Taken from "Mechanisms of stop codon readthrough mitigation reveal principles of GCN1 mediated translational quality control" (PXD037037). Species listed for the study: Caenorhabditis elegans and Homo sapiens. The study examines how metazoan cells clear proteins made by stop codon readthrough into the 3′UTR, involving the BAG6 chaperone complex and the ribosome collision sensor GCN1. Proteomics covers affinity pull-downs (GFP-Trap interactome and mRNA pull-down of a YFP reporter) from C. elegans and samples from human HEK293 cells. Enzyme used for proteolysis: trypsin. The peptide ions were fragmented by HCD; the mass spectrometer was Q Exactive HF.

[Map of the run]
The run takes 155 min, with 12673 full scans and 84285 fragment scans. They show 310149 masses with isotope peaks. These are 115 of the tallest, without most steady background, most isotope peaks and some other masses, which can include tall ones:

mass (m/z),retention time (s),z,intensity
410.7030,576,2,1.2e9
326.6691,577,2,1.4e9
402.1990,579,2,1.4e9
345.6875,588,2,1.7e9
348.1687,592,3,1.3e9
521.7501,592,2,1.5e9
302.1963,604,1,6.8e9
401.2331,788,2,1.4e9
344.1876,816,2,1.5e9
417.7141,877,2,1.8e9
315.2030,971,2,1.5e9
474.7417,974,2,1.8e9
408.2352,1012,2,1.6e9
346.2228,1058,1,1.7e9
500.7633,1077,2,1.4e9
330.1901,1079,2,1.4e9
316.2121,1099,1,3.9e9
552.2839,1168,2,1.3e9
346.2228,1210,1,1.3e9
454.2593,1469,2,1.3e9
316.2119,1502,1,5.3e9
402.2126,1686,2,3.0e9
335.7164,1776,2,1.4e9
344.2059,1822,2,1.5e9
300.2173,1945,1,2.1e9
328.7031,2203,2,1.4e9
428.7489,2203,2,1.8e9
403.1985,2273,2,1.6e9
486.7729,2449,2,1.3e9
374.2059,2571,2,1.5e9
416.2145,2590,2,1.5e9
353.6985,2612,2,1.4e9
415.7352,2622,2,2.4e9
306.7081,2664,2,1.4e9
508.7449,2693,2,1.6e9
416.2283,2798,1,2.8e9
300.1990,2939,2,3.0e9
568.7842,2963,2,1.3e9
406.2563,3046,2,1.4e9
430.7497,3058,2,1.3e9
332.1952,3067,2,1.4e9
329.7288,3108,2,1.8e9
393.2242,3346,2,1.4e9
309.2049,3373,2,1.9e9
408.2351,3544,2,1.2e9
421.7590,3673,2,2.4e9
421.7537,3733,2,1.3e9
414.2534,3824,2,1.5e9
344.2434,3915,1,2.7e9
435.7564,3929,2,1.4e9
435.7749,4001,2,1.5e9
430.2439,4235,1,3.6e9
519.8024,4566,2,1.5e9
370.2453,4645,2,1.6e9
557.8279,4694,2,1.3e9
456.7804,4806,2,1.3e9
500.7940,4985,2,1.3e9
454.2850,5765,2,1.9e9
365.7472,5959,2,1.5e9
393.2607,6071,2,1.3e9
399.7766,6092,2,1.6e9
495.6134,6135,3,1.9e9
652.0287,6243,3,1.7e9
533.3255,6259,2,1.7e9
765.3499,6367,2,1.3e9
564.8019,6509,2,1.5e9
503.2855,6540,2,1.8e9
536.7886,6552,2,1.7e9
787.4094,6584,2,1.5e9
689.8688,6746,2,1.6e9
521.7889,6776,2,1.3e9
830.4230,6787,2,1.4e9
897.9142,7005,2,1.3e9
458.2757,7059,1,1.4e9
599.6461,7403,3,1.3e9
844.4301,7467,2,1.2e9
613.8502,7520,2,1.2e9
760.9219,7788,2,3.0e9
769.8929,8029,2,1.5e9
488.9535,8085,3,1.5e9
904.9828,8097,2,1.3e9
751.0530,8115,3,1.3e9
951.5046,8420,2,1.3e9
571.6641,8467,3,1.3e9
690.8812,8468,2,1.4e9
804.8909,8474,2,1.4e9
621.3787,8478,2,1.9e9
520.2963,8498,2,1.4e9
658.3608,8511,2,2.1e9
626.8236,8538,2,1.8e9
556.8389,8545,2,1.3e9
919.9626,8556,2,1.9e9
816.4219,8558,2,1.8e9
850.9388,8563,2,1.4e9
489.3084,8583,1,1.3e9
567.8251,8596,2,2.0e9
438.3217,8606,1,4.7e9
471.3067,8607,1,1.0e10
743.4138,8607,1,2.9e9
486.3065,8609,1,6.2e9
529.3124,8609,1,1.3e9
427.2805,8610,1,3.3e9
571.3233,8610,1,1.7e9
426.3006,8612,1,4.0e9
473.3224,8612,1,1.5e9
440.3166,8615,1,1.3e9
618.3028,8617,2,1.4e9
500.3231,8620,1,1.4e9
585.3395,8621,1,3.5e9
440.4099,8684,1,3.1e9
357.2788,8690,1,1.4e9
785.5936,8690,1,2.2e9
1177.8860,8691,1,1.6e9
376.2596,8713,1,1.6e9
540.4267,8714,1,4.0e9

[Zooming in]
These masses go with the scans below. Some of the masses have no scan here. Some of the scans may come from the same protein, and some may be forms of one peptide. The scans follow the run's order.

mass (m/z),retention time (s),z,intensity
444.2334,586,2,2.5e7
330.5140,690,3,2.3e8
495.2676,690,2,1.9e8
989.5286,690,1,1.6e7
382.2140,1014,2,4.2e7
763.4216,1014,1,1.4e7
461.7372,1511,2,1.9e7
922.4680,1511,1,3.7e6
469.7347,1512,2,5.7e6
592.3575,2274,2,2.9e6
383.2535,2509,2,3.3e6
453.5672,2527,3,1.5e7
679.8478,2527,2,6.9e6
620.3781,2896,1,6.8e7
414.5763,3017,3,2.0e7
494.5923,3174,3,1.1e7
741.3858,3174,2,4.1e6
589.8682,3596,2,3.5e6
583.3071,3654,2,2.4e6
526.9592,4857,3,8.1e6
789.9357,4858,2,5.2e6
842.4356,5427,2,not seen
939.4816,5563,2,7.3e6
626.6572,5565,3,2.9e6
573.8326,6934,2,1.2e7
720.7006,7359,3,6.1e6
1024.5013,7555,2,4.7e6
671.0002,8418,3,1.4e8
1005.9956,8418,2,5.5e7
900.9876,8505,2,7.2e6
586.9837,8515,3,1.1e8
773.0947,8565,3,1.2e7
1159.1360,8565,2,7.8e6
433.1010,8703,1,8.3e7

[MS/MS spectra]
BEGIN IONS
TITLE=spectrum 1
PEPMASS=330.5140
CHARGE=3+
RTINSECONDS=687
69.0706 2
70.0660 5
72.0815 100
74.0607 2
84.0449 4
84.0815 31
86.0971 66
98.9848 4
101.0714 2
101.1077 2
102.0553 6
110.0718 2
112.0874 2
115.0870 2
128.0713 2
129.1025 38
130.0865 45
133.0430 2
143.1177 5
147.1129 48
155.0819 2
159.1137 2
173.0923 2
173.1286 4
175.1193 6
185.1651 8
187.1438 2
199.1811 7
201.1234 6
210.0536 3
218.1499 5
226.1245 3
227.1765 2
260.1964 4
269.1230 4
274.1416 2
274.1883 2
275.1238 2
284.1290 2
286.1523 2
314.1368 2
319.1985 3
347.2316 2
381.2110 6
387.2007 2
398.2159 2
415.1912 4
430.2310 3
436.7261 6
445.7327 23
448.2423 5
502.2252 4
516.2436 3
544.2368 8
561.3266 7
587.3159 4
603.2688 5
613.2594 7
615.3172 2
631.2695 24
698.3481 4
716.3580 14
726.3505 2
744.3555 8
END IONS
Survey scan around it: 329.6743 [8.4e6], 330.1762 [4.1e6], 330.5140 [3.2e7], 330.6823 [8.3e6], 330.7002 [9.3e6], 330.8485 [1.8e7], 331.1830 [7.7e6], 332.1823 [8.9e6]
Candidate peptides:
1. VEREESIK	high
Protein: Large ribosomal subunit protein uL5B (rpl-11.2, Q19162)
Fragment assignments:
mz,ion
72.0815,imm(V)
74.0607,y1++
84.0449,imm(E-H2O)
84.0815,imm(K-NH3)
86.0971,imm(L/I)
101.1077,imm(K)
102.0553,imm(E)
112.0874,imm(R-NH3)
129.1025,y1-H2O
130.0865,y1-NH3
147.1129,y1
201.1234,a2
260.1964,y2
286.1523,int ER
347.2316,y3
381.2110,y6++
415.1912,int ERE
436.7261,y7-H2O++
445.7327,y7++
502.2252,int REES
544.2368,int EREE

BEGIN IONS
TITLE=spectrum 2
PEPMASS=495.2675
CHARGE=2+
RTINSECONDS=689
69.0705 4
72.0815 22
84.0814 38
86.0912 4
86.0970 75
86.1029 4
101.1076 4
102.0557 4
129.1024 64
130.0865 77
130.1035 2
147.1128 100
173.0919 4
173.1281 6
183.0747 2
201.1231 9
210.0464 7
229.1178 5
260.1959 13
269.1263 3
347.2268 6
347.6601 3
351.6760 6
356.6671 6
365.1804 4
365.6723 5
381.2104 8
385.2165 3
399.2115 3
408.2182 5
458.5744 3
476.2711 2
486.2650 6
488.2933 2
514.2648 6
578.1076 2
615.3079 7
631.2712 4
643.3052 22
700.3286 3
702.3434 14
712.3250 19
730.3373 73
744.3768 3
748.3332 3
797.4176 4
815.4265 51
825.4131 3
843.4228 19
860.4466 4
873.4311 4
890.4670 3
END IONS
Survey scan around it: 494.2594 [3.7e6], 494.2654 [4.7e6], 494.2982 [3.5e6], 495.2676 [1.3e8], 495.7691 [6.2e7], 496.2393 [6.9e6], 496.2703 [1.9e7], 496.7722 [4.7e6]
Same neutral mass as scan 1, in a different charge state and at about the same time. Recurring here: scan 1's y1, y2, y3 and y6++.
Candidate peptides:
1. VEREESIK	high
Protein: Large ribosomal subunit protein uL5B (rpl-11.2, Q19162)
Fragment assignments:
mz,ion
72.0815,imm(V)
84.0814,imm(K-NH3)
86.0970,imm(L/I)
101.1076,imm(K)
102.0557,imm(E)
129.1024,y1-H2O
130.0865,y1-NH3
147.1128,y1
201.1231,a2
229.1178,b2
260.1959,y2
347.2268,y3
356.6671,b6-H2O++
365.6723,b6++
381.2104,y6++
385.2165,b3
476.2711,y4
486.2650,prec-H2O++
514.2648,b4
615.3079,a5
643.3052,b5
702.3434,a6
712.3250,b6-H2O
730.3373,b6
815.4265,a7
825.4131,b7-H2O
843.4228,b7
873.4311,y7-NH3
890.4670,y7

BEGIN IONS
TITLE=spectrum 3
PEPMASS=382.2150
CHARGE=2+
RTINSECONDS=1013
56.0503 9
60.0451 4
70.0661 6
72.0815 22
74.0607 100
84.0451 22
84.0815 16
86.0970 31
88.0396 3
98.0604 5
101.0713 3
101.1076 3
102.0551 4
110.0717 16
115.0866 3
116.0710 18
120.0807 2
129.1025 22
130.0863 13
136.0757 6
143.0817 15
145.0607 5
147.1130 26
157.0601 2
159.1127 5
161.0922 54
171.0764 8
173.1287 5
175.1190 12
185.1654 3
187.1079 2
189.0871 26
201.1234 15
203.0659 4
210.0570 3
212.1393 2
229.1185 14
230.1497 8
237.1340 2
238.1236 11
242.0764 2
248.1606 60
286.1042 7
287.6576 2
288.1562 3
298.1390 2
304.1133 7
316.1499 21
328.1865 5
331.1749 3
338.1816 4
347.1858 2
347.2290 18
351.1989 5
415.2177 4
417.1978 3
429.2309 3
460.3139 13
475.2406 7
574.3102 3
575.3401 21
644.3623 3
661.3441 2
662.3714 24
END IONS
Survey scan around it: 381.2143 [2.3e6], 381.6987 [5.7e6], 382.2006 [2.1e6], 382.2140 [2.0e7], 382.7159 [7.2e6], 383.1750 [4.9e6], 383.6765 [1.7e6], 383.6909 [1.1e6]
Candidate peptides:
1. TSDLVTK	high
Protein: Peptidase_M13_N domain-containing protein (nep-17, O45569)
Fragment assignments:
mz,ion
60.0451,imm(S)
72.0815,imm(V)
74.0607,a1
84.0815,imm(K-NH3)
86.0970,imm(L/I)
88.0396,imm(D)
101.1076,imm(K)
129.1025,y1-H2O
130.0863,y1-NH3
147.1130,y1
161.0922,a2
171.0764,b2-H2O
173.1287,int VT-CO
189.0871,b2
201.1234,int VT
203.0659,int SD
229.1185,int DL
230.1497,y2-H2O
248.1606,y2
286.1042,b3-H2O
298.1390,int SDL-H2O
304.1133,b3
316.1499,int SDL
328.1865,int DLV
347.2290,y3
415.2177,int SDLV
417.1978,b4
460.3139,y4
575.3401,y5
644.3623,y6-H2O
662.3714,y6

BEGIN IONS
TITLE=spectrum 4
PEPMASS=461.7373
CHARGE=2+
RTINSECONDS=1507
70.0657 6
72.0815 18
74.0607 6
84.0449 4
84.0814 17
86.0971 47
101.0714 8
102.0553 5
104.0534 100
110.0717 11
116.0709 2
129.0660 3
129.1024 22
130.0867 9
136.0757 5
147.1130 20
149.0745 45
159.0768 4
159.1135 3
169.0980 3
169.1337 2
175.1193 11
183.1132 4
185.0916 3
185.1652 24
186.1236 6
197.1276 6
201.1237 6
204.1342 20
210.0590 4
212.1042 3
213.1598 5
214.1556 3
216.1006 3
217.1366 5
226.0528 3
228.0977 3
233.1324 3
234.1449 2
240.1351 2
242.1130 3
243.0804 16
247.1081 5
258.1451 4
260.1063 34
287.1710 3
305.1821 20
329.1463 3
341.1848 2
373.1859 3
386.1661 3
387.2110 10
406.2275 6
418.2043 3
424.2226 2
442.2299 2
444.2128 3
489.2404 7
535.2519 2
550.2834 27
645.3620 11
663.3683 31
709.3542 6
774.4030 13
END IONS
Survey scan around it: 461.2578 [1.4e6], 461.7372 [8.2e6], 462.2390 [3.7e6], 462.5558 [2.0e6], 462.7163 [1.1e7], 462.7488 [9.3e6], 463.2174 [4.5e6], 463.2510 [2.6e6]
Candidate peptides:
1. MQLSGTTGK	high
Protein: Mitochondrial 2-oxoglutarate/malate carrier protein (misc-1, P90992)
Fragment assignments:
mz,ion
74.0607,imm(T)
84.0449,imm(Q-NH3)
84.0814,imm(K-NH3)
86.0971,imm(L/I)
101.0714,imm(Q)
104.0534,imm(M)
129.1024,y1-H2O
130.0867,y1-NH3
147.1130,y1
159.0768,int GT
183.1132,int LS-H2O
186.1236,y2-H2O
201.1237,int LS
204.1342,y2
240.1351,int LSG-H2O
243.0804,b2-NH3
258.1451,int LSG
260.1063,b2
287.1710,y3-H2O
305.1821,y3
387.2110,y8-H2O++
406.2275,y4
550.2834,y6
645.3620,y7-H2O
663.3683,y7
774.4030,y8-NH3

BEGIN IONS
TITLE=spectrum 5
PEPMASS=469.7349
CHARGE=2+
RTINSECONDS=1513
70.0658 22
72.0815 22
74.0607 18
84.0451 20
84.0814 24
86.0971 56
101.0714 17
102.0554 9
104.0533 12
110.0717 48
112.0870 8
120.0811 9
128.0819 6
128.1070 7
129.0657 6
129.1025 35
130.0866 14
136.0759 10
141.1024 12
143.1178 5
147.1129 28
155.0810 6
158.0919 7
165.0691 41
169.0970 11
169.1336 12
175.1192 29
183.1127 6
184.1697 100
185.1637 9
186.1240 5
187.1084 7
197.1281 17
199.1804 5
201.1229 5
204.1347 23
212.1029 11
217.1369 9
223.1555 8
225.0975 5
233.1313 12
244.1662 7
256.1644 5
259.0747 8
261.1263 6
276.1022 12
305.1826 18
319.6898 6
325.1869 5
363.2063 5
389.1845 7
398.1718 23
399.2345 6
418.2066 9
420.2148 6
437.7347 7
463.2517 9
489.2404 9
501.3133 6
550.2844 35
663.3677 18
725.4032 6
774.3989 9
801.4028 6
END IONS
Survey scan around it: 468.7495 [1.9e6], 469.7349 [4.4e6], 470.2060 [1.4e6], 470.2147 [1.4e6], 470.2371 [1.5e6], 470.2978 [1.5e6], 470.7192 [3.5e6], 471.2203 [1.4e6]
Compared with scan 4, this peptide measures about 16.00 Da heavier. Recurring here: scan 4's y1, y2, y3, y6 and y7. Moved by the same mass: scan 4's b2 to 276.1022.
Candidate peptides:
1. M[+15.9949]QLSGTTGK	high
Protein: Mitochondrial 2-oxoglutarate/malate carrier protein (misc-1, P90992)
Fragment assignments:
mz,ion
74.0607,imm(T)
84.0451,imm(Q-NH3)
84.0814,imm(K-NH3)
86.0971,imm(L/I)
101.0714,imm(Q)
104.0533,imm(M)
129.1025,y1-H2O
130.0866,y1-NH3
147.1129,y1
186.1240,y2-H2O
187.1084,y2-NH3
204.1347,y2
212.1029,b2-CH4SO
259.0747,b2-NH3
276.1022,b2
305.1826,y3
325.1869,b3-CH4SO
389.1845,b3
437.7347,prec-CH4SO++
463.2517,y5
550.2844,y6
663.3677,y7
774.3989,y8-NH3

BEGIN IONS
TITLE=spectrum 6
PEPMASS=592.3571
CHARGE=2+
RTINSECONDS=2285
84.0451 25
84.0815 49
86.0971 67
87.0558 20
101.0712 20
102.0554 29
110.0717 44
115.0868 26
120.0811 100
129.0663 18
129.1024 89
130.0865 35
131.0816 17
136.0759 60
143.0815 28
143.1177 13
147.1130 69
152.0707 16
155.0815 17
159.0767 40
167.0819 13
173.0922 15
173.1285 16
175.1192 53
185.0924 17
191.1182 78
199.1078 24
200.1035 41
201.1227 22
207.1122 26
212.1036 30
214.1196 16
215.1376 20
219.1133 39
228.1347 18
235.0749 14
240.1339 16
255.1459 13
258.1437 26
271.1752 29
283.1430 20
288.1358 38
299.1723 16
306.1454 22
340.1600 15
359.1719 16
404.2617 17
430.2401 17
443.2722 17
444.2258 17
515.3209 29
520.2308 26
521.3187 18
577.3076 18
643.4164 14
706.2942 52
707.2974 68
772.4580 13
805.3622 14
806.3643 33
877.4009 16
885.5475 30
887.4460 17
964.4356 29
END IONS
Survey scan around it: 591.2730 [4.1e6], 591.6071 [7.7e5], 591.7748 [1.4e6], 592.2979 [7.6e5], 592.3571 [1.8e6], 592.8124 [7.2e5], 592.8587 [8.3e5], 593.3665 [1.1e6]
Candidate peptides:
1. AAGVLEKPATVK	high
Protein: Small ribosomal subunit protein uS19 (rps-15, Q9XVP0)
Fragment assignments:
mz,ion
84.0451,imm(E-H2O)
84.0815,imm(K-NH3)
86.0971,imm(L/I)
102.0554,imm(E)
115.0868,a2
129.1024,y1-H2O
130.0865,y1-NH3
143.0815,b2
147.1130,y1
200.1035,b3
228.1347,int AGV
271.1752,a4
299.1723,b4
443.2722,y8++
515.3209,y5
521.3187,y10++
643.4164,y6
772.4580,y7
885.5475,y8
Probably co-isolated: AFSAVGEGC[+57.0215]QR (2+), giving y1 175.1192, b2 219.1133, b3 306.1454, y4 520.2308, y6 706.2942, y7 805.3622

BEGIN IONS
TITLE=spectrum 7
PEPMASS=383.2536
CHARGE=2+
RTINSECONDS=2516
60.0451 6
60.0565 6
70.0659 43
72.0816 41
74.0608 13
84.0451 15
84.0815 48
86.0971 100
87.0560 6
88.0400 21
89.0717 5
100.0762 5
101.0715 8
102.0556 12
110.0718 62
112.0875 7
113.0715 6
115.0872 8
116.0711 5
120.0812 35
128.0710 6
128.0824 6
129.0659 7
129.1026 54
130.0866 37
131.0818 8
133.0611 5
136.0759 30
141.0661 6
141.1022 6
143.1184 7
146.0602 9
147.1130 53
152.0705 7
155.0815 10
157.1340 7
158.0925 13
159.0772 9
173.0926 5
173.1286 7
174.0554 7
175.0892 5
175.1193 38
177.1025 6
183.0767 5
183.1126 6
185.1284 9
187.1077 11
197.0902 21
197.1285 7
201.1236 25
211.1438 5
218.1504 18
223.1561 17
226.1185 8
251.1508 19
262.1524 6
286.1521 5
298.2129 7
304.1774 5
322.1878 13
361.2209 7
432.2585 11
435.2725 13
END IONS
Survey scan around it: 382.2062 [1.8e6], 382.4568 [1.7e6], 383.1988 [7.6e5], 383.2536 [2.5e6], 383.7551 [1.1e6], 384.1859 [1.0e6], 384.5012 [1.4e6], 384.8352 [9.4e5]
Candidate peptides:
1. HLALIAK	fairly high
Protein: Small ribosomal subunit protein uS19 (rps-15, Q9XVP0)
Fragment assignments:
mz,ion
84.0815,imm(K-NH3)
86.0971,imm(L/I)
110.0718,imm(H)
129.1026,y1-H2O
130.0866,y1-NH3
147.1130,y1
201.1236,y2-NH3
218.1504,y2
223.1561,a2
251.1508,b2
298.2129,int LAL
304.1774,b3-H2O
322.1878,b3
435.2725,b4

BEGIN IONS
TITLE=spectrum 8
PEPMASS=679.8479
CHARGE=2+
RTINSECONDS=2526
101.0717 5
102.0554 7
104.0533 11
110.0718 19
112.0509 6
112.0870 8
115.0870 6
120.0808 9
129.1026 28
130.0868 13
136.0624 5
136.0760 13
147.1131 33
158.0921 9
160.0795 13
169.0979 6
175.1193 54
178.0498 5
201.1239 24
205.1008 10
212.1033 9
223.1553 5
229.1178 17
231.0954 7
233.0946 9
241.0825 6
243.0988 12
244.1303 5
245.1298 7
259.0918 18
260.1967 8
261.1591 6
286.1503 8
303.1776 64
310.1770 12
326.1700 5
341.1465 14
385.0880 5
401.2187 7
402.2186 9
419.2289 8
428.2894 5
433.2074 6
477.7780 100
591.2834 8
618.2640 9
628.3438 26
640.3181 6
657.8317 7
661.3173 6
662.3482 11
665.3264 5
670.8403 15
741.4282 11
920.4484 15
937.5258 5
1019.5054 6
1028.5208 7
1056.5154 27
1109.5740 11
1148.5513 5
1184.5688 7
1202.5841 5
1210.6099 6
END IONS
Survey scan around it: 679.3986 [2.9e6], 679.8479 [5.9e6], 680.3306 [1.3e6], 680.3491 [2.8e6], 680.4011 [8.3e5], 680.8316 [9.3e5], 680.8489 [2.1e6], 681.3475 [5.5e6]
Candidate peptides:
1. MTGDGRLPVEQR	high
Protein: Mitochondrial 2-oxoglutarate/malate carrier protein (misc-1, P90992)
Fragment assignments:
mz,ion
101.0717,imm(Q)
102.0554,imm(E)
104.0533,imm(M)
112.0870,imm(R-NH3)
158.0921,y1-NH3
175.1193,y1
201.1239,int VE-CO
205.1008,a2
229.1178,int VE
233.0946,b2
286.1503,y2-NH3
303.1776,y2
326.1700,int PVE
477.7780,y8++
618.2640,b6
628.3438,y5
670.8403,prec-H2O++
741.4282,y6
937.5258,y8-NH3
1028.5208,a10
1056.5154,b10
1109.5740,y10-NH3
1184.5688,b11
1210.6099,y11-NH3

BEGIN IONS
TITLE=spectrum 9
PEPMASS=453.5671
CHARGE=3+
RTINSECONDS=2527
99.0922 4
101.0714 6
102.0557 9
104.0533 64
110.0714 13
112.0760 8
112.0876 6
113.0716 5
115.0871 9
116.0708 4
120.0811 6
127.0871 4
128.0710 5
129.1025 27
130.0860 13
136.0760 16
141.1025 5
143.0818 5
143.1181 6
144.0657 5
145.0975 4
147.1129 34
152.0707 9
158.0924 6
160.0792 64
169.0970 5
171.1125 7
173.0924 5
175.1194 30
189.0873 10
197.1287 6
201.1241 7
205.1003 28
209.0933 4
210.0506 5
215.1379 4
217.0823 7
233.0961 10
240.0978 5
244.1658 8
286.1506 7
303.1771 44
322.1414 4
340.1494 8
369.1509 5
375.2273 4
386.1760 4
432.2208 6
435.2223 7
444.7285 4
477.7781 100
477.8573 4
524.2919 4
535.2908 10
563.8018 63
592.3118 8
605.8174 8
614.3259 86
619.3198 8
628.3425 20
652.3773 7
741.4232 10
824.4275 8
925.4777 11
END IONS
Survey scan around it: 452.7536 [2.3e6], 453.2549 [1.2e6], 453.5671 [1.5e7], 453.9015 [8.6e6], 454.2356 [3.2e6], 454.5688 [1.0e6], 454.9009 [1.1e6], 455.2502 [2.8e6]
Same neutral mass as scan 8, at another charge and at about the same time. Recurring here: that scan's b2, y1, y2, y5, y6 and y8++.
Candidate peptides:
1. MTGDGRLPVEQR	high
Protein: Mitochondrial 2-oxoglutarate/malate carrier protein (misc-1, P90992)
Fragment assignments:
mz,ion
101.0714,imm(Q)
102.0557,imm(E)
104.0533,imm(M)
112.0876,imm(R-NH3)
158.0924,y1-NH3
175.1194,y1
197.1287,int PV
205.1003,a2
233.0961,b2
286.1506,y2-NH3
303.1771,y2
386.1760,int GDGR
432.2208,y3
477.7781,y8++
535.2908,y9++
563.8018,y10++
605.8174,y11-NH3++
614.3259,y11++
628.3425,y5
741.4232,y6

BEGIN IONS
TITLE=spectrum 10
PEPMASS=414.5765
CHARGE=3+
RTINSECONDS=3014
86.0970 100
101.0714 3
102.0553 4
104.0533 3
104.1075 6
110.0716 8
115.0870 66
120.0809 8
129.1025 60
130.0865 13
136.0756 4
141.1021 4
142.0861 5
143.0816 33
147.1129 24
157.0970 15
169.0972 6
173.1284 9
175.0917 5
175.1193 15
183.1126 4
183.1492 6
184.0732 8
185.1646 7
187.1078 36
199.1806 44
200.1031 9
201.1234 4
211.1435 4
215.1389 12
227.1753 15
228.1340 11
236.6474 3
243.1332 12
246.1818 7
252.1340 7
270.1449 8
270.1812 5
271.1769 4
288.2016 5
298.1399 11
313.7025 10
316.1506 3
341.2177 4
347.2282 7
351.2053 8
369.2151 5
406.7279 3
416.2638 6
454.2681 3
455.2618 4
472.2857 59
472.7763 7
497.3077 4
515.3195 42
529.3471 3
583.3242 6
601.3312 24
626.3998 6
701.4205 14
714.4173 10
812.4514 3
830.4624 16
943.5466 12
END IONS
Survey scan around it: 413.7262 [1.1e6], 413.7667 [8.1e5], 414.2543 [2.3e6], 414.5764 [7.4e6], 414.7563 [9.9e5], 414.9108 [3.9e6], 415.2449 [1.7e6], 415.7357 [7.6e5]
Relative to scan 6, the neutral mass is about 58.01 Da heavier. Recurring here: scan 6's b2, b3, y1 and y5. Moved by the same mass: that scan's y6 to 701.4205, y7 to 830.4624, y8 to 943.5466.
Candidate peptides:
1. AAGVLEK[+58.0055]PATVK	medium
Protein: Small ribosomal subunit protein uS19 (rps-15, Q9XVP0), if the peptide is right
Fragment assignments:
mz,ion
86.0970,imm(L/I)
102.0553,imm(E)
115.0870,a2
129.1025,y1-H2O
130.0865,y1-NH3
141.1021,int PA-CO
143.0816,b2
147.1129,y1
157.0970,int GV
169.0972,int PA
200.1031,b3
201.1234,y4-NH3++
215.1389,int LE-CO
228.1340,int AGV
243.1332,int LE
246.1818,y2
252.1340,int PAT-H2O
270.1449,int PAT
270.1812,int GVL
298.1399,int EK[+58.0055]-H2O
316.1506,int EK[+58.0055]
341.2177,int AGVL
347.2282,y3
369.2151,int PATV
406.7279,y7-H2O++
497.3077,y5-H2O
515.3195,y5
701.4205,y6
812.4514,y7-H2O
830.4624,y7
943.5466,y8

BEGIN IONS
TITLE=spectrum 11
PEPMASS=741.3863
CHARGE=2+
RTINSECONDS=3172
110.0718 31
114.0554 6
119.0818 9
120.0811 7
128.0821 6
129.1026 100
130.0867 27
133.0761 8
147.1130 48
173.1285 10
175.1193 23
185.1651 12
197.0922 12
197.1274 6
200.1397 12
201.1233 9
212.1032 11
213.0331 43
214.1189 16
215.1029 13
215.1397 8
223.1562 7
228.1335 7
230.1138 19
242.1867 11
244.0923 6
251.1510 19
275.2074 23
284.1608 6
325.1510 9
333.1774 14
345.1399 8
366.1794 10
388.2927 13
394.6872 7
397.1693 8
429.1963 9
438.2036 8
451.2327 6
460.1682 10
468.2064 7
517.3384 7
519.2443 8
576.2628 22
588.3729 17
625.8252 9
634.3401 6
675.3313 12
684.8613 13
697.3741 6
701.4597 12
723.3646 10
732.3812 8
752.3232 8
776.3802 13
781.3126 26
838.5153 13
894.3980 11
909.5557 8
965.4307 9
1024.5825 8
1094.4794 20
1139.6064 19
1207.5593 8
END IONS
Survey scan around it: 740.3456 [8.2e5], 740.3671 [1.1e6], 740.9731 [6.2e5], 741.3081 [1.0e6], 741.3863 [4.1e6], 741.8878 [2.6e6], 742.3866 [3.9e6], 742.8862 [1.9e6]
Candidate peptides:
1. [+42.0106]-ATQDDAHLAELKK	high
Protein: Small ribosomal subunit protein uS19 (rps-15, Q9XVP0)
Fragment assignments:
mz,ion
110.0718,imm(H)
114.0554,b1
129.1026,y1-H2O
130.0867,y1-NH3
147.1130,y1
197.0922,b2-H2O
212.1032,int TQ-H2O
215.1029,b2
223.1562,int HL-CO
230.1138,int TQ
242.1867,int LK
244.0923,int QD
251.1510,int HL
275.2074,y2
325.1510,b3-H2O
345.1399,int TQD
388.2927,y3
451.2327,int HLAE
460.1682,int TQDD
517.3384,y4
588.3729,y5
625.8252,y11-NH3++
634.3401,y11++
684.8613,y12++
701.4597,y6
732.3812,prec-H2O++
781.3126,b7
838.5153,y7
894.3980,b8
909.5557,y8
965.4307,b9
1024.5825,y9
1094.4794,b10
1139.6064,y10
1207.5593,b11

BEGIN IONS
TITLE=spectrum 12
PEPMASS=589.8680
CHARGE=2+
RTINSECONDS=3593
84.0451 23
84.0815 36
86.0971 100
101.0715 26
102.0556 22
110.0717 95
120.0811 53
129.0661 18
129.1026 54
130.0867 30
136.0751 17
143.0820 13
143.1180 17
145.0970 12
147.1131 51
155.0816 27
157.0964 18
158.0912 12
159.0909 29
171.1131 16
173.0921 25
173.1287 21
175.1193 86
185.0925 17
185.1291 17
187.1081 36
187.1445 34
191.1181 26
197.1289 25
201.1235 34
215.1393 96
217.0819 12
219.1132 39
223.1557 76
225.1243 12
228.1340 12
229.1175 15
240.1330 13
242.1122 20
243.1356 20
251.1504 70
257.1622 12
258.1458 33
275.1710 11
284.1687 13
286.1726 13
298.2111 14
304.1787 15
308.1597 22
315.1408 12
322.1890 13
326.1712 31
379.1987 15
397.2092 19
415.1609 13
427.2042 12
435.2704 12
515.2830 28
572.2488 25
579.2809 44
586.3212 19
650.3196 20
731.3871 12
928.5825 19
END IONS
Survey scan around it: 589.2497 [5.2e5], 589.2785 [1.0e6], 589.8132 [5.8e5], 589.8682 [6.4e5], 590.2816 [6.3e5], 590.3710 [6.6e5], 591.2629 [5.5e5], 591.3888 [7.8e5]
Against scan 7, this peptide measures about 413.23 Da heavier. Recurring here: that scan's b2, b3, b4 and y1.
Candidate peptides:
1. HLALIAK[+58.0055]VQK	medium
Protein: Small ribosomal subunit protein uS19 (rps-15, Q9XVP0), if the peptide is right
Fragment assignments:
mz,ion
84.0451,imm(Q-NH3)
84.0815,imm(K-NH3)
86.0971,imm(L/I)
101.0715,imm(Q)
110.0717,imm(H)
129.1026,y1-H2O
130.0867,y1-NH3
147.1131,y1
223.1557,a2
251.1504,b2
257.1622,y2-H2O
258.1458,y2-NH3
275.1710,y2
298.2111,int LAL
304.1787,b3-H2O
322.1890,b3
435.2704,b4
928.5825,y8

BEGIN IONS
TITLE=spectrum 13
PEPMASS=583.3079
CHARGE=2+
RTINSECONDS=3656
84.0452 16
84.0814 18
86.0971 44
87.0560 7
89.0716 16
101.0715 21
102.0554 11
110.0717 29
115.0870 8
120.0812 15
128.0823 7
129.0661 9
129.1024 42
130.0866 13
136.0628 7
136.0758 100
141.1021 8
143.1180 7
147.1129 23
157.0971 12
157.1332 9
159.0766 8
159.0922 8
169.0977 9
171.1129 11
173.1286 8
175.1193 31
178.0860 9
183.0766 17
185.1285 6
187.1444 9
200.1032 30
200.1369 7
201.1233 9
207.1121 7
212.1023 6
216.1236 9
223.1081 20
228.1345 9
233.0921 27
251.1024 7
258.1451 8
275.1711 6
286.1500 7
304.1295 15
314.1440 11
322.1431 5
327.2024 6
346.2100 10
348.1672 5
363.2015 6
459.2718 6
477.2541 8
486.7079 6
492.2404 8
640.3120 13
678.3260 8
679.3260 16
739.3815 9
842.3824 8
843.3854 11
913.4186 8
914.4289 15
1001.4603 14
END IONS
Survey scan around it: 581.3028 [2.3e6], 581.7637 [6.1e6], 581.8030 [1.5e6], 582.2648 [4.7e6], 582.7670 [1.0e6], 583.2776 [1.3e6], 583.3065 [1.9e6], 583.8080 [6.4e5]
Candidate peptides:
1. AQNLVYMAQK	high
Protein: Peptidase_M13_N domain-containing protein (nep-17, O45569)
Fragment assignments:
mz,ion
84.0452,imm(Q-NH3)
84.0814,imm(K-NH3)
86.0971,imm(L/I)
87.0560,imm(N)
101.0715,imm(Q)
129.1024,y1-H2O
130.0866,y1-NH3
136.0758,imm(Y)
147.1129,y1
183.0766,b2-NH3
200.1032,b2
258.1451,y2-NH3
275.1711,y2
286.1500,a3
314.1440,b3
327.2024,int NLV
346.2100,y3
477.2541,y4
640.3120,y5
739.3815,y6

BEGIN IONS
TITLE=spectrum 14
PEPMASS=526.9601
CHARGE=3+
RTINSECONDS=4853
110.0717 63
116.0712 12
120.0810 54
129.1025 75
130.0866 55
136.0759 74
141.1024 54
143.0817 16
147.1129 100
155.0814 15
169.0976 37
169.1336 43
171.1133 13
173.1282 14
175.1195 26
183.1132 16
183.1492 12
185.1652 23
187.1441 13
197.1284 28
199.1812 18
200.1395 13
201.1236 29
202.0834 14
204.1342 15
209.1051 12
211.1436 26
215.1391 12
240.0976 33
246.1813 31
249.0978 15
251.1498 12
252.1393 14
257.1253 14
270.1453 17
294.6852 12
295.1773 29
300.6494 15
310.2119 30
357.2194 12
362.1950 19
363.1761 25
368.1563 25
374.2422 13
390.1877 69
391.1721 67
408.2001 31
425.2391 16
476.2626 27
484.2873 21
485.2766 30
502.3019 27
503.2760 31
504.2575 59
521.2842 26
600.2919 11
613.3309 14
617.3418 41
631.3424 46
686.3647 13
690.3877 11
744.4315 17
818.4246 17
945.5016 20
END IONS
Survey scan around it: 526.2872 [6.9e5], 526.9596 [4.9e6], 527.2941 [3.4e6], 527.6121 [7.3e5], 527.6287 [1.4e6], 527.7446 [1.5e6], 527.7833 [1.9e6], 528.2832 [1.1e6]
Candidate peptides:
1. QAAHIISNLEQQVK	high
Protein: Nucleolar protein 16 (nol-16, Q94402)
Fragment assignments:
mz,ion
110.0717,imm(H)
129.1025,y1-H2O
130.0866,y1-NH3
143.0817,int AA
147.1129,y1
173.1282,int IS-CO
183.1132,int IS-H2O
201.1236,int IS
202.0834,int SN
209.1051,int AH
246.1813,y2
251.1498,int HI
252.1393,b5-H2O++
257.1253,int QQ
374.2422,y3
390.1877,b4-H2O
391.1721,b4-NH3
408.2001,b4
484.2873,y4-H2O
485.2766,y4-NH3
502.3019,y4
503.2760,b5-H2O
504.2575,b5-NH3
521.2842,b5
613.3309,y5-H2O
617.3418,b6-NH3
631.3424,y5
690.3877,y12++
744.4315,y6
818.4246,b8-NH3
945.5016,y8

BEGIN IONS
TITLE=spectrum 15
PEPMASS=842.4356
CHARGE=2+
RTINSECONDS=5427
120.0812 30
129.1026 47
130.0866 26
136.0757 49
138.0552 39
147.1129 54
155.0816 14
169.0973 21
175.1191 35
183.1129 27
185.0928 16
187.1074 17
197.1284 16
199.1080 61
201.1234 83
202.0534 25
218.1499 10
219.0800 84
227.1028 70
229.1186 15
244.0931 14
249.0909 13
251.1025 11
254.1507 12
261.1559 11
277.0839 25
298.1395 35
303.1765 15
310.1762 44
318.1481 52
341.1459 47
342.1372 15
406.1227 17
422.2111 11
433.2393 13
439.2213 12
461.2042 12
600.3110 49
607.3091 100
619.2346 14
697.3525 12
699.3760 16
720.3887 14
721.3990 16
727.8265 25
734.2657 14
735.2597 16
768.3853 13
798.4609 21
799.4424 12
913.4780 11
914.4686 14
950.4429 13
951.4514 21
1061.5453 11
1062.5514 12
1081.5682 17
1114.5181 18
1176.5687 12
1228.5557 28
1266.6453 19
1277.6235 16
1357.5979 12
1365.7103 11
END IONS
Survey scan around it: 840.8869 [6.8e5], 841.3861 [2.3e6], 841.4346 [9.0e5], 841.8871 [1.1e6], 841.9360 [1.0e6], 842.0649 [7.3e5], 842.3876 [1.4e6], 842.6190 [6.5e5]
Candidate peptides:
1. AM[+15.9949]VVNAAQ[+0.9840]LATYSQAK isolated at M+1	low
2. AM[+15.9949]VVN[+0.9840]AAQLATYSQAK isolated at M+1	very low
3. AM[+15.9949]VVNAAQLATYSQAK isolated at M+2	very low
Protein: Mitochondrial 2-oxoglutarate/malate carrier protein (misc-1, P90992), if the peptide is right
Fragment assignments, taking the likeliest candidate:
mz,ion
129.1026,y1-H2O
130.0866,y1-NH3
136.0757,imm(Y)
147.1129,y1
155.0816,b2-CH4SO
201.1234,y2-NH3
218.1499,y2
219.0800,b2
254.1507,b3-CH4SO
318.1481,b3
433.2393,y4
697.3525,y6
768.3853,y7
1081.5682,y10
1266.6453,y12
1365.7103,y13

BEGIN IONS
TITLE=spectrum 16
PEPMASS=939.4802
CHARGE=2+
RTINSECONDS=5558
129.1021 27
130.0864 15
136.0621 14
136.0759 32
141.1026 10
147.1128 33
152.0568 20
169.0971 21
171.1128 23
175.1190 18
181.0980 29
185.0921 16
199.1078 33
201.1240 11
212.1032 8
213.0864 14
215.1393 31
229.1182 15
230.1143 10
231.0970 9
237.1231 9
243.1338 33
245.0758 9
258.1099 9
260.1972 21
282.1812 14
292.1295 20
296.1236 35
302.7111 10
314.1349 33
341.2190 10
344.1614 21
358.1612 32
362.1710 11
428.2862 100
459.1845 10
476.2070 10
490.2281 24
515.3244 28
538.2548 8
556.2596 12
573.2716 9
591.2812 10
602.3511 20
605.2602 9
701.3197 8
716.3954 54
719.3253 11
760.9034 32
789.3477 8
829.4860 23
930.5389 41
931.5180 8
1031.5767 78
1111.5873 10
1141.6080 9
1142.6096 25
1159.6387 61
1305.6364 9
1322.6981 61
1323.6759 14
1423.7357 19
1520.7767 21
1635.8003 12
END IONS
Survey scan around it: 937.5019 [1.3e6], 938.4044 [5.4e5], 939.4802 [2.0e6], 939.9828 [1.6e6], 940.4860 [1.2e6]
Candidate peptides:
1. LEDPTYQTTINSSPALK	high
Protein: Peptidase_M13_N domain-containing protein (nep-17, O45569)
Fragment assignments:
mz,ion
129.1021,y1-H2O
130.0864,y1-NH3
136.0759,imm(Y)
141.1026,int PA-CO
147.1128,y1
169.0971,int PA
171.1128,int PT-CO
181.0980,int PT-H2O
185.0921,int SP
199.1078,int PT
212.1032,int QT-H2O
213.0864,int DP
215.1393,a2
230.1143,int QT
243.1338,b2
245.0758,int ED
260.1972,y2
282.1812,int PAL
292.1295,int YQ
296.1236,int DPT-H2O
314.1349,int DPT
344.1614,int PTY-H2O
358.1612,b3
362.1710,int PTY
428.2862,y4
490.2281,int PTYQ
515.3244,y5
538.2548,b5-H2O
556.2596,b5
591.2812,int PTYQT
602.3511,y6
701.3197,b6-H2O
716.3954,y7
719.3253,b6
760.9034,y14++
829.4860,y8
930.5389,y9
1031.5767,y10
1141.6080,y11-H2O
1142.6096,y11-NH3
1159.6387,y11
1322.6981,y12
1423.7357,y13
1520.7767,y14

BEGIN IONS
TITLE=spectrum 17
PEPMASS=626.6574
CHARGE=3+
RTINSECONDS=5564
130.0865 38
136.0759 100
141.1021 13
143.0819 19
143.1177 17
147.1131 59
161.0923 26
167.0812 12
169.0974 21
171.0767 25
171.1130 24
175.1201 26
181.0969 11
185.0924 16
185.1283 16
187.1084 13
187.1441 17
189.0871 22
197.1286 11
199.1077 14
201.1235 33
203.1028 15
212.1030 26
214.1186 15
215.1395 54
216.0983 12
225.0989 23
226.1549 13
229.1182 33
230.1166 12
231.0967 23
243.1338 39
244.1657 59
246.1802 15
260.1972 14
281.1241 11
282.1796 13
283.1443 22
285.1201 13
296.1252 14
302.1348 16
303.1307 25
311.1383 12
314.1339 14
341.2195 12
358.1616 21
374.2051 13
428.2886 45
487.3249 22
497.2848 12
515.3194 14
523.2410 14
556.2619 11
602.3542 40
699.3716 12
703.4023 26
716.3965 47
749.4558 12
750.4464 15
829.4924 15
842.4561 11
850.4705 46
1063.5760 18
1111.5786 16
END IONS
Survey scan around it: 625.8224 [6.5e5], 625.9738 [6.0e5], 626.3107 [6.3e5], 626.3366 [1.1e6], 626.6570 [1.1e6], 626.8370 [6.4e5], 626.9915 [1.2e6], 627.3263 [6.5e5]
Same neutral mass as scan 16, at another charge and at about the same time. The peaks in common include scan 16's b3, b5, y1, y2, y4, y5, y6 and y7.
Candidate peptides:
1. LEDPTYQTTINSSPALK	high
Protein: Peptidase_M13_N domain-containing protein (nep-17, O45569)
Fragment assignments:
mz,ion
130.0865,y1-NH3
136.0759,imm(Y)
147.1131,y1
215.1395,a2
243.1338,b2
260.1972,y2
282.1796,int PAL
296.1252,int DPT-H2O
314.1339,int DPT
358.1616,b3
428.2886,y4
515.3194,y5
556.2619,b5
602.3542,y6
699.3716,y7-NH3
716.3965,y7

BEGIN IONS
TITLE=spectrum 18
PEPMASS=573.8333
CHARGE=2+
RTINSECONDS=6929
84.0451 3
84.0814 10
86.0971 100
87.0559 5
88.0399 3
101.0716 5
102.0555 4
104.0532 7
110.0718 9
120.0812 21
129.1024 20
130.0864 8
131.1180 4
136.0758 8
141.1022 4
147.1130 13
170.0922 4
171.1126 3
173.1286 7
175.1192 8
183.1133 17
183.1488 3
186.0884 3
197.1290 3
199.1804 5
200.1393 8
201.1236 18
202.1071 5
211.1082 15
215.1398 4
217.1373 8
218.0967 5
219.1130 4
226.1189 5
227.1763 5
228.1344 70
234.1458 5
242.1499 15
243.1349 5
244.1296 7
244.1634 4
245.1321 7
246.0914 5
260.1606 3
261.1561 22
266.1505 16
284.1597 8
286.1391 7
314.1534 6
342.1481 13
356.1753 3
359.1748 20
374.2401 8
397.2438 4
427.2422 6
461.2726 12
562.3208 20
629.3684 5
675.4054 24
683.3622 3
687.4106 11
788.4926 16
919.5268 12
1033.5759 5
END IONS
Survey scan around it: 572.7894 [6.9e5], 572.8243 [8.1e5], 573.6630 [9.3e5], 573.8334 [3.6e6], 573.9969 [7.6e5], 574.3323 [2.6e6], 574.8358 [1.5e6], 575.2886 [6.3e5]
Candidate peptides:
1. LNMLLTSLNK	high
Protein: Peptidase_M13_N domain-containing protein (nep-17, O45569)
Fragment assignments:
mz,ion
84.0814,imm(K-NH3)
86.0971,imm(L/I)
87.0559,imm(N)
104.0532,imm(M)
129.1024,y1-H2O
130.0864,y1-NH3
147.1130,y1
173.1286,int SL-CO
183.1133,int SL-H2O
197.1290,int LT-H2O
199.1804,int LL-CO
200.1393,a2
201.1236,int SL
211.1082,b2-NH3
215.1398,int LT
217.1373,int ML-CO
218.0967,int NM-CO
227.1763,int LL
228.1344,b2
244.1296,y2-NH3
245.1321,int ML
246.0914,int NM
261.1561,y2
342.1481,b3-NH3
359.1748,b3
374.2401,y3
461.2726,y4
562.3208,y5
675.4054,y6
788.4926,y7
919.5268,y8
1033.5759,y9

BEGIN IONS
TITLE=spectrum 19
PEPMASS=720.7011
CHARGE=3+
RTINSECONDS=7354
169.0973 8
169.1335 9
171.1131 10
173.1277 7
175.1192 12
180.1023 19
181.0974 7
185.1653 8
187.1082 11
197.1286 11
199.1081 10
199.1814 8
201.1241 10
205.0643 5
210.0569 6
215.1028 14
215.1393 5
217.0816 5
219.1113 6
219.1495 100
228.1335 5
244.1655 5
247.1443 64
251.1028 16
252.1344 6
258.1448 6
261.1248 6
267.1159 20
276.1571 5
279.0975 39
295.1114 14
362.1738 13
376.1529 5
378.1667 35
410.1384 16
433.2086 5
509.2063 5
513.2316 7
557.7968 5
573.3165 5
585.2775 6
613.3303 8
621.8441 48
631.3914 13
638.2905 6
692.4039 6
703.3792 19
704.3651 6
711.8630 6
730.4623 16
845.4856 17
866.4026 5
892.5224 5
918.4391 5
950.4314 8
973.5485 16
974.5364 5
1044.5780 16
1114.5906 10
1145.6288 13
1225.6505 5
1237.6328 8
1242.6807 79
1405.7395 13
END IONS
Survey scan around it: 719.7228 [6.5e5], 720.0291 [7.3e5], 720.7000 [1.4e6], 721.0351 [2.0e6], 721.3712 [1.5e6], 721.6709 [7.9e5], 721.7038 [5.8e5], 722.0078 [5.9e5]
Candidate peptides:
1. VFVDYMYPTAQDVTNIRK	high
Protein: Peptidase_M13_N domain-containing protein (nep-17, O45569)
Fragment assignments:
mz,ion
171.1131,int PT-CO
173.1277,int VT-CO
181.0974,int PT-H2O
187.1082,int VD-CO
199.1081,int PT
201.1241,int VT
215.1028,int VD
219.1495,a2
228.1335,int NI
247.1443,b2
251.1028,int DY-CO
261.1248,int YP
267.1159,int YM-CO
279.0975,int DY
295.1114,int YM
362.1738,int FVD
378.1667,int VDY
410.1384,int DYM
433.2086,int YPTA
509.2063,int VDYM
513.2316,int PTAQD
573.3165,y10++
613.3303,y11-NH3++
621.8441,y11++
631.3914,y5
703.3792,y12++
730.4623,y6
845.4856,y7
973.5485,y8
1044.5780,y9
1145.6288,y10
1225.6505,y11-NH3
1242.6807,y11
1405.7395,y12

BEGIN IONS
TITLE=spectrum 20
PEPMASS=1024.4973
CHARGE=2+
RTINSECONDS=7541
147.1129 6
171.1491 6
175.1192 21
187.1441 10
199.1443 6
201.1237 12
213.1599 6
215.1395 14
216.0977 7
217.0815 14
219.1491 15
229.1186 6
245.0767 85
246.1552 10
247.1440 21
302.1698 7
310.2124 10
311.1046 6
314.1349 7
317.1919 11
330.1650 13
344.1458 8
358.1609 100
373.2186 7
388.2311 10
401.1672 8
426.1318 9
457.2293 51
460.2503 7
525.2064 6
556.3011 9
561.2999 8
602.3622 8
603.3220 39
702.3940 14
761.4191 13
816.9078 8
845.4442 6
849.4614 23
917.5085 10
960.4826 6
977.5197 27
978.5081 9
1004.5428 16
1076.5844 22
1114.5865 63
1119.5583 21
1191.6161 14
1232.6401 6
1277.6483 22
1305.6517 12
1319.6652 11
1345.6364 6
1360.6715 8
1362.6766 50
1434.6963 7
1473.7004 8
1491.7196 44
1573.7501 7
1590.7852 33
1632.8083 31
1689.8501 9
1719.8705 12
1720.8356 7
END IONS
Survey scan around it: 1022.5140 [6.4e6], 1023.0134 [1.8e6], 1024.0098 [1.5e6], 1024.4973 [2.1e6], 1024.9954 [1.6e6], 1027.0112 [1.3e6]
Candidate peptides:
1. VFVDYM[+15.9949]YPTAQDVTNIR	fairly high
Protein: Peptidase_M13_N domain-containing protein (nep-17, O45569)
Fragment assignments:
mz,ion
175.1192,y1
219.1491,a2
247.1440,b2
602.3622,y5
845.4442,y7
1114.5865,y10
1277.6483,y11
Probably co-isolated: DEIVVEGNDVQFVSQAAAR (2+), giving b2 245.0767, y2 246.1552, y3 317.1919, b3 358.1609, y4 388.2311, b4 457.2293, b5 556.3011, y6 603.3220, y7 702.3940, y8 849.4614, y9 977.5197, y10 1076.5844, y11 1191.6161, y12 1305.6517, y13 1362.6766, y14 1491.7196, y15 1590.7852, y16 1689.8501

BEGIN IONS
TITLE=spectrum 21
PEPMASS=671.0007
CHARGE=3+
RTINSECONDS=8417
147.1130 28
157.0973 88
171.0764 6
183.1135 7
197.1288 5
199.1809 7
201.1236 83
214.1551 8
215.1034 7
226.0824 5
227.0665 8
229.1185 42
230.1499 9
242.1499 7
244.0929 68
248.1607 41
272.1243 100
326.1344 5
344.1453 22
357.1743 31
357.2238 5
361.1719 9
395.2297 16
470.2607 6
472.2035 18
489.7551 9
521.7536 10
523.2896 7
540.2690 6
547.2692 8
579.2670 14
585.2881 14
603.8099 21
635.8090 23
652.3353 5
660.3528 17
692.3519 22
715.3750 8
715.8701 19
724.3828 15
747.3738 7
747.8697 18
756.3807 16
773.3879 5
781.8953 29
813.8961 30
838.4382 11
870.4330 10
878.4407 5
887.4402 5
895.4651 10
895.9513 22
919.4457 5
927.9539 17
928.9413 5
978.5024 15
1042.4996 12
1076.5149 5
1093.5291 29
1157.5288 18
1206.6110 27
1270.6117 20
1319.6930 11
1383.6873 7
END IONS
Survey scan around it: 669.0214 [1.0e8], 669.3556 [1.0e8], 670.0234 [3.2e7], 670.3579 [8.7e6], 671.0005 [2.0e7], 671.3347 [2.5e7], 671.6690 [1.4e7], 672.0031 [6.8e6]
Candidate peptides:
1. GVDLDQLLDM[+15.9949]SREQFTK	high
Protein: Small ribosomal subunit protein uS19 (rps-15, Q9XVP0)
Fragment assignments:
mz,ion
147.1130,y1
157.0973,b2
201.1236,int DL-CO
214.1551,int QL-CO
215.1034,int VD
229.1185,int DL
230.1499,y2-H2O
242.1499,int QL
244.0929,int DQ
248.1607,y2
272.1243,b3
344.1453,int DLD
357.1743,int LDQ
395.2297,y3
470.2607,int LDQL
472.2035,int DLDQ
489.7551,y8-CH4SO++
521.7536,y8++
523.2896,y4
547.2692,y9-CH4SO++
579.2670,y9++
603.8099,y10-CH4SO++
635.8090,y10++
652.3353,y5
660.3528,y11-CH4SO++
692.3519,y11++
724.3828,y12-CH4SO++
747.3738,y12-H2O++
747.8697,y12-NH3++
756.3807,y12++
781.8953,y13-CH4SO++
813.8961,y13++
838.4382,y14-CH4SO++
870.4330,y14++
878.4407,y7-NH3
895.4651,y7
895.9513,y15-CH4SO++
927.9539,y15++
978.5024,y8-CH4SO
1042.4996,y8
1093.5291,y9-CH4SO
1157.5288,y9
1206.6110,y10-CH4SO
1270.6117,y10
1319.6930,y11-CH4SO
1383.6873,y11

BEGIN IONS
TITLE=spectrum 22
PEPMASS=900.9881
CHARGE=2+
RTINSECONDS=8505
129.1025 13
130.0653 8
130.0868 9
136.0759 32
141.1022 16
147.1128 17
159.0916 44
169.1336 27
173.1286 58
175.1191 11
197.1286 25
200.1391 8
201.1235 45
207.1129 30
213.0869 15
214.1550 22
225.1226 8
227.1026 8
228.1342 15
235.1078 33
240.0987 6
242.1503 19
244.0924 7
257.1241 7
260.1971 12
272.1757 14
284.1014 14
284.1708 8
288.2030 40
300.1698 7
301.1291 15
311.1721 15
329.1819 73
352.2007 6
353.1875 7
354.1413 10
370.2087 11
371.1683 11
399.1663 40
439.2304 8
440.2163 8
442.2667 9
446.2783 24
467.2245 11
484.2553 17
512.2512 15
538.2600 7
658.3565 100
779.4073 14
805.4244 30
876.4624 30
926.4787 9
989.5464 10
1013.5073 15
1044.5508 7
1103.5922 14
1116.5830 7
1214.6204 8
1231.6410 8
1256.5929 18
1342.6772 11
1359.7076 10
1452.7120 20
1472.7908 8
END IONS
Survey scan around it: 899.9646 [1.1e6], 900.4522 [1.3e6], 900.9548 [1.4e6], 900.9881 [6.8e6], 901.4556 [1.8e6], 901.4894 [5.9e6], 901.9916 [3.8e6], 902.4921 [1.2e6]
Candidate peptides:
1. TVQIQQNIAFPDWIK	high
Protein: Peptidase_M13_N domain-containing protein (nep-17, O45569)
Fragment assignments:
mz,ion
129.1025,y1-H2O
130.0868,y1-NH3
147.1128,y1
159.0916,imm(W)
173.1286,a2
200.1391,int VQ-CO
201.1235,b2
213.0869,int PD
214.1550,int QI-CO
228.1342,int VQ
242.1503,int QI
257.1241,int QQ
260.1971,y2
272.1757,int WI-CO
300.1698,int WI
311.1721,b3-H2O
329.1819,b3
370.2087,int QIQ
371.1683,int QQN
399.1663,int PDW
442.2667,b4
446.2783,y3
484.2553,int IQQN
512.2512,int PDWI
658.3565,y5
805.4244,y6
876.4624,y7
989.5464,y8
1103.5922,y9
1214.6204,y10-NH3
1231.6410,y10
1342.6772,y11-NH3
1359.7076,y11
1472.7908,y12
Probably co-isolated: AYLPVNESFGFTADLR (2+), giving y1 175.1191, b2 235.1078, y2 288.2030, y7 779.4073, y8 926.4787, y9 1013.5073, y11 1256.5929, y13 1452.7120

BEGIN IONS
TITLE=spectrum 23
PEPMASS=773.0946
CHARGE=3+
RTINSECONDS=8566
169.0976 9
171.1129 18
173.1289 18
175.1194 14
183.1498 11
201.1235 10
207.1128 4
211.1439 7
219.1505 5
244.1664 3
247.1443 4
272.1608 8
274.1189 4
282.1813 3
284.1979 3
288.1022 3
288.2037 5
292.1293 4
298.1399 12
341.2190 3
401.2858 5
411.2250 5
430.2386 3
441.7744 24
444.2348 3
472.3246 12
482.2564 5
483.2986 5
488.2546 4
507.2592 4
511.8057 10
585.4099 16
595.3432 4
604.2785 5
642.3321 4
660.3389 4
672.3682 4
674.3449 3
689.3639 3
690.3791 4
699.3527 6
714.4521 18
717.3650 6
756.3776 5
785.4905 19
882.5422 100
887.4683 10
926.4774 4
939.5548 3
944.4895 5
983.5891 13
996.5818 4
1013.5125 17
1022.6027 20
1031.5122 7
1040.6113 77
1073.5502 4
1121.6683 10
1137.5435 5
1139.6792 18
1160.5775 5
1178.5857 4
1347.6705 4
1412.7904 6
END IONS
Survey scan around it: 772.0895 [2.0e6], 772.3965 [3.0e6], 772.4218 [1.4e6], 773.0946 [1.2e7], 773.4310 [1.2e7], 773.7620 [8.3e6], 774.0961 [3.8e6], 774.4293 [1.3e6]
Candidate peptides:
1. AVLGM[+15.9949]TAGGIGSFVGTPAEIALIR	high
Protein: Mitochondrial 2-oxoglutarate/malate carrier protein (misc-1, P90992)
Fragment assignments:
mz,ion
169.0976,int PA
171.1129,b2
175.1194,y1
219.1505,int FV-CO
247.1443,int FV
274.1189,int GSF-H2O
284.1979,b3
288.2037,y2
292.1293,int GSF
298.1399,int PAE
341.2190,b4
401.2858,y3
411.2250,int PAEI
441.7744,y8++
472.3246,y4
483.2986,y9-H2O++
488.2546,b5
511.8057,y10-H2O++
585.4099,y5
595.3432,int PAEIAL
642.3321,b7-H2O
660.3389,b7
689.3639,a8
699.3527,b8-H2O
714.4521,y6
717.3650,b8
756.3776,b9-H2O
785.4905,y7
882.5422,y8
887.4683,b10
926.4774,b11-H2O
944.4895,b11
983.5891,y9
1013.5125,b12-H2O
1022.6027,y10-H2O
1031.5122,b12
1040.6113,y10
1121.6683,y11-H2O
1139.6792,y11
1160.5775,b13-H2O
1178.5857,b13
1412.7904,y14-H2O

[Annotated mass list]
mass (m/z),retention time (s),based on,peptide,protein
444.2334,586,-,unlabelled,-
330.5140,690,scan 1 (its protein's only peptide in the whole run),VEREESIK,rpl-11.2 (rests on one peptide)
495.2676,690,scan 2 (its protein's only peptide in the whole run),VEREESIK,rpl-11.2 (rests on one peptide)
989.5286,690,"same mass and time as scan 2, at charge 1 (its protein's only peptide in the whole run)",VEREESIK,rpl-11.2 (rests on one peptide)
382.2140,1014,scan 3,TSDLVTK,nep-17
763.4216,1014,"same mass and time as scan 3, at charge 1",TSDLVTK,nep-17
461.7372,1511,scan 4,MQLSGTTGK,misc-1
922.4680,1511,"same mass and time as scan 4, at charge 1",MQLSGTTGK,misc-1
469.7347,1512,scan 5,M[+15.9949]QLSGTTGK,misc-1
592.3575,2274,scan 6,AAGVLEKPATVK,rps-15
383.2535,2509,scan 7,HLALIAK,rps-15
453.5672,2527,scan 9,MTGDGRLPVEQR,misc-1
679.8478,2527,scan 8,MTGDGRLPVEQR,misc-1
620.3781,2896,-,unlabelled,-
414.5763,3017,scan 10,AAGVLEK[+58.0055]PATVK (uncertain),"rps-15, if the peptide is right"
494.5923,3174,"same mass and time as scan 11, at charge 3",[+42.0106]-ATQDDAHLAELKK,rps-15
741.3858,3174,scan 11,[+42.0106]-ATQDDAHLAELKK,rps-15
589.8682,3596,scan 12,HLALIAK[+58.0055]VQK (uncertain),"rps-15, if the peptide is right"
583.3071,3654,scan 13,AQNLVYMAQK,nep-17
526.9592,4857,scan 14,QAAHIISNLEQQVK,nol-16
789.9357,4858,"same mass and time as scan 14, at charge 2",QAAHIISNLEQQVK,nol-16
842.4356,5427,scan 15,AM[+15.9949]VVNAAQ[+0.9840]LATYSQAK isolated at M+1 (only a guess),"misc-1, if the peptide is right"
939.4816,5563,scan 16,LEDPTYQTTINSSPALK,nep-17
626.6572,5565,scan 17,LEDPTYQTTINSSPALK,nep-17
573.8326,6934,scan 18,LNMLLTSLNK,nep-17
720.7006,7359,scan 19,VFVDYMYPTAQDVTNIRK,nep-17
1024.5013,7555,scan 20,VFVDYM[+15.9949]YPTAQDVTNIR,nep-17
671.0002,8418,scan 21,GVDLDQLLDM[+15.9949]SREQFTK,rps-15
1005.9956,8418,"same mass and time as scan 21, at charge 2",GVDLDQLLDM[+15.9949]SREQFTK,rps-15
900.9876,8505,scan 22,TVQIQQNIAFPDWIK,nep-17
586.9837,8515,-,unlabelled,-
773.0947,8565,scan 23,AVLGM[+15.9949]TAGGIGSFVGTPAEIALIR,misc-1
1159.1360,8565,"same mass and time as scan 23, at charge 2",AVLGM[+15.9949]TAGGIGSFVGTPAEIALIR,misc-1
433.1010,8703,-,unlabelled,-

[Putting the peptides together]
- Scans 3, 13, 16, 17, 18, 19, 20 and 22: 7 peptides of Peptidase_M13_N domain-containing protein (nep-17, O45569). These scans cover residues 398-407, 909-935, 1115-1121, 1246-1263 and 1298-1312 of its 1589 residues.
- Scans 4, 5, 8, 9 and 23: 3 peptides of Mitochondrial 2-oxoglutarate/malate carrier protein (misc-1, P90992). These scans cover residues 37-45 and 109-144 of its 306 residues. Scan 15 may belong here too.
- Scans 6, 7, 11 and 21: 4 peptides of Small ribosomal subunit protein uS19 (rps-15, Q9XVP0). These scans cover residues 2-14, 25-41, 59-65 and 72-83 of its 151 residues. Scans 10 and 12 may belong here too.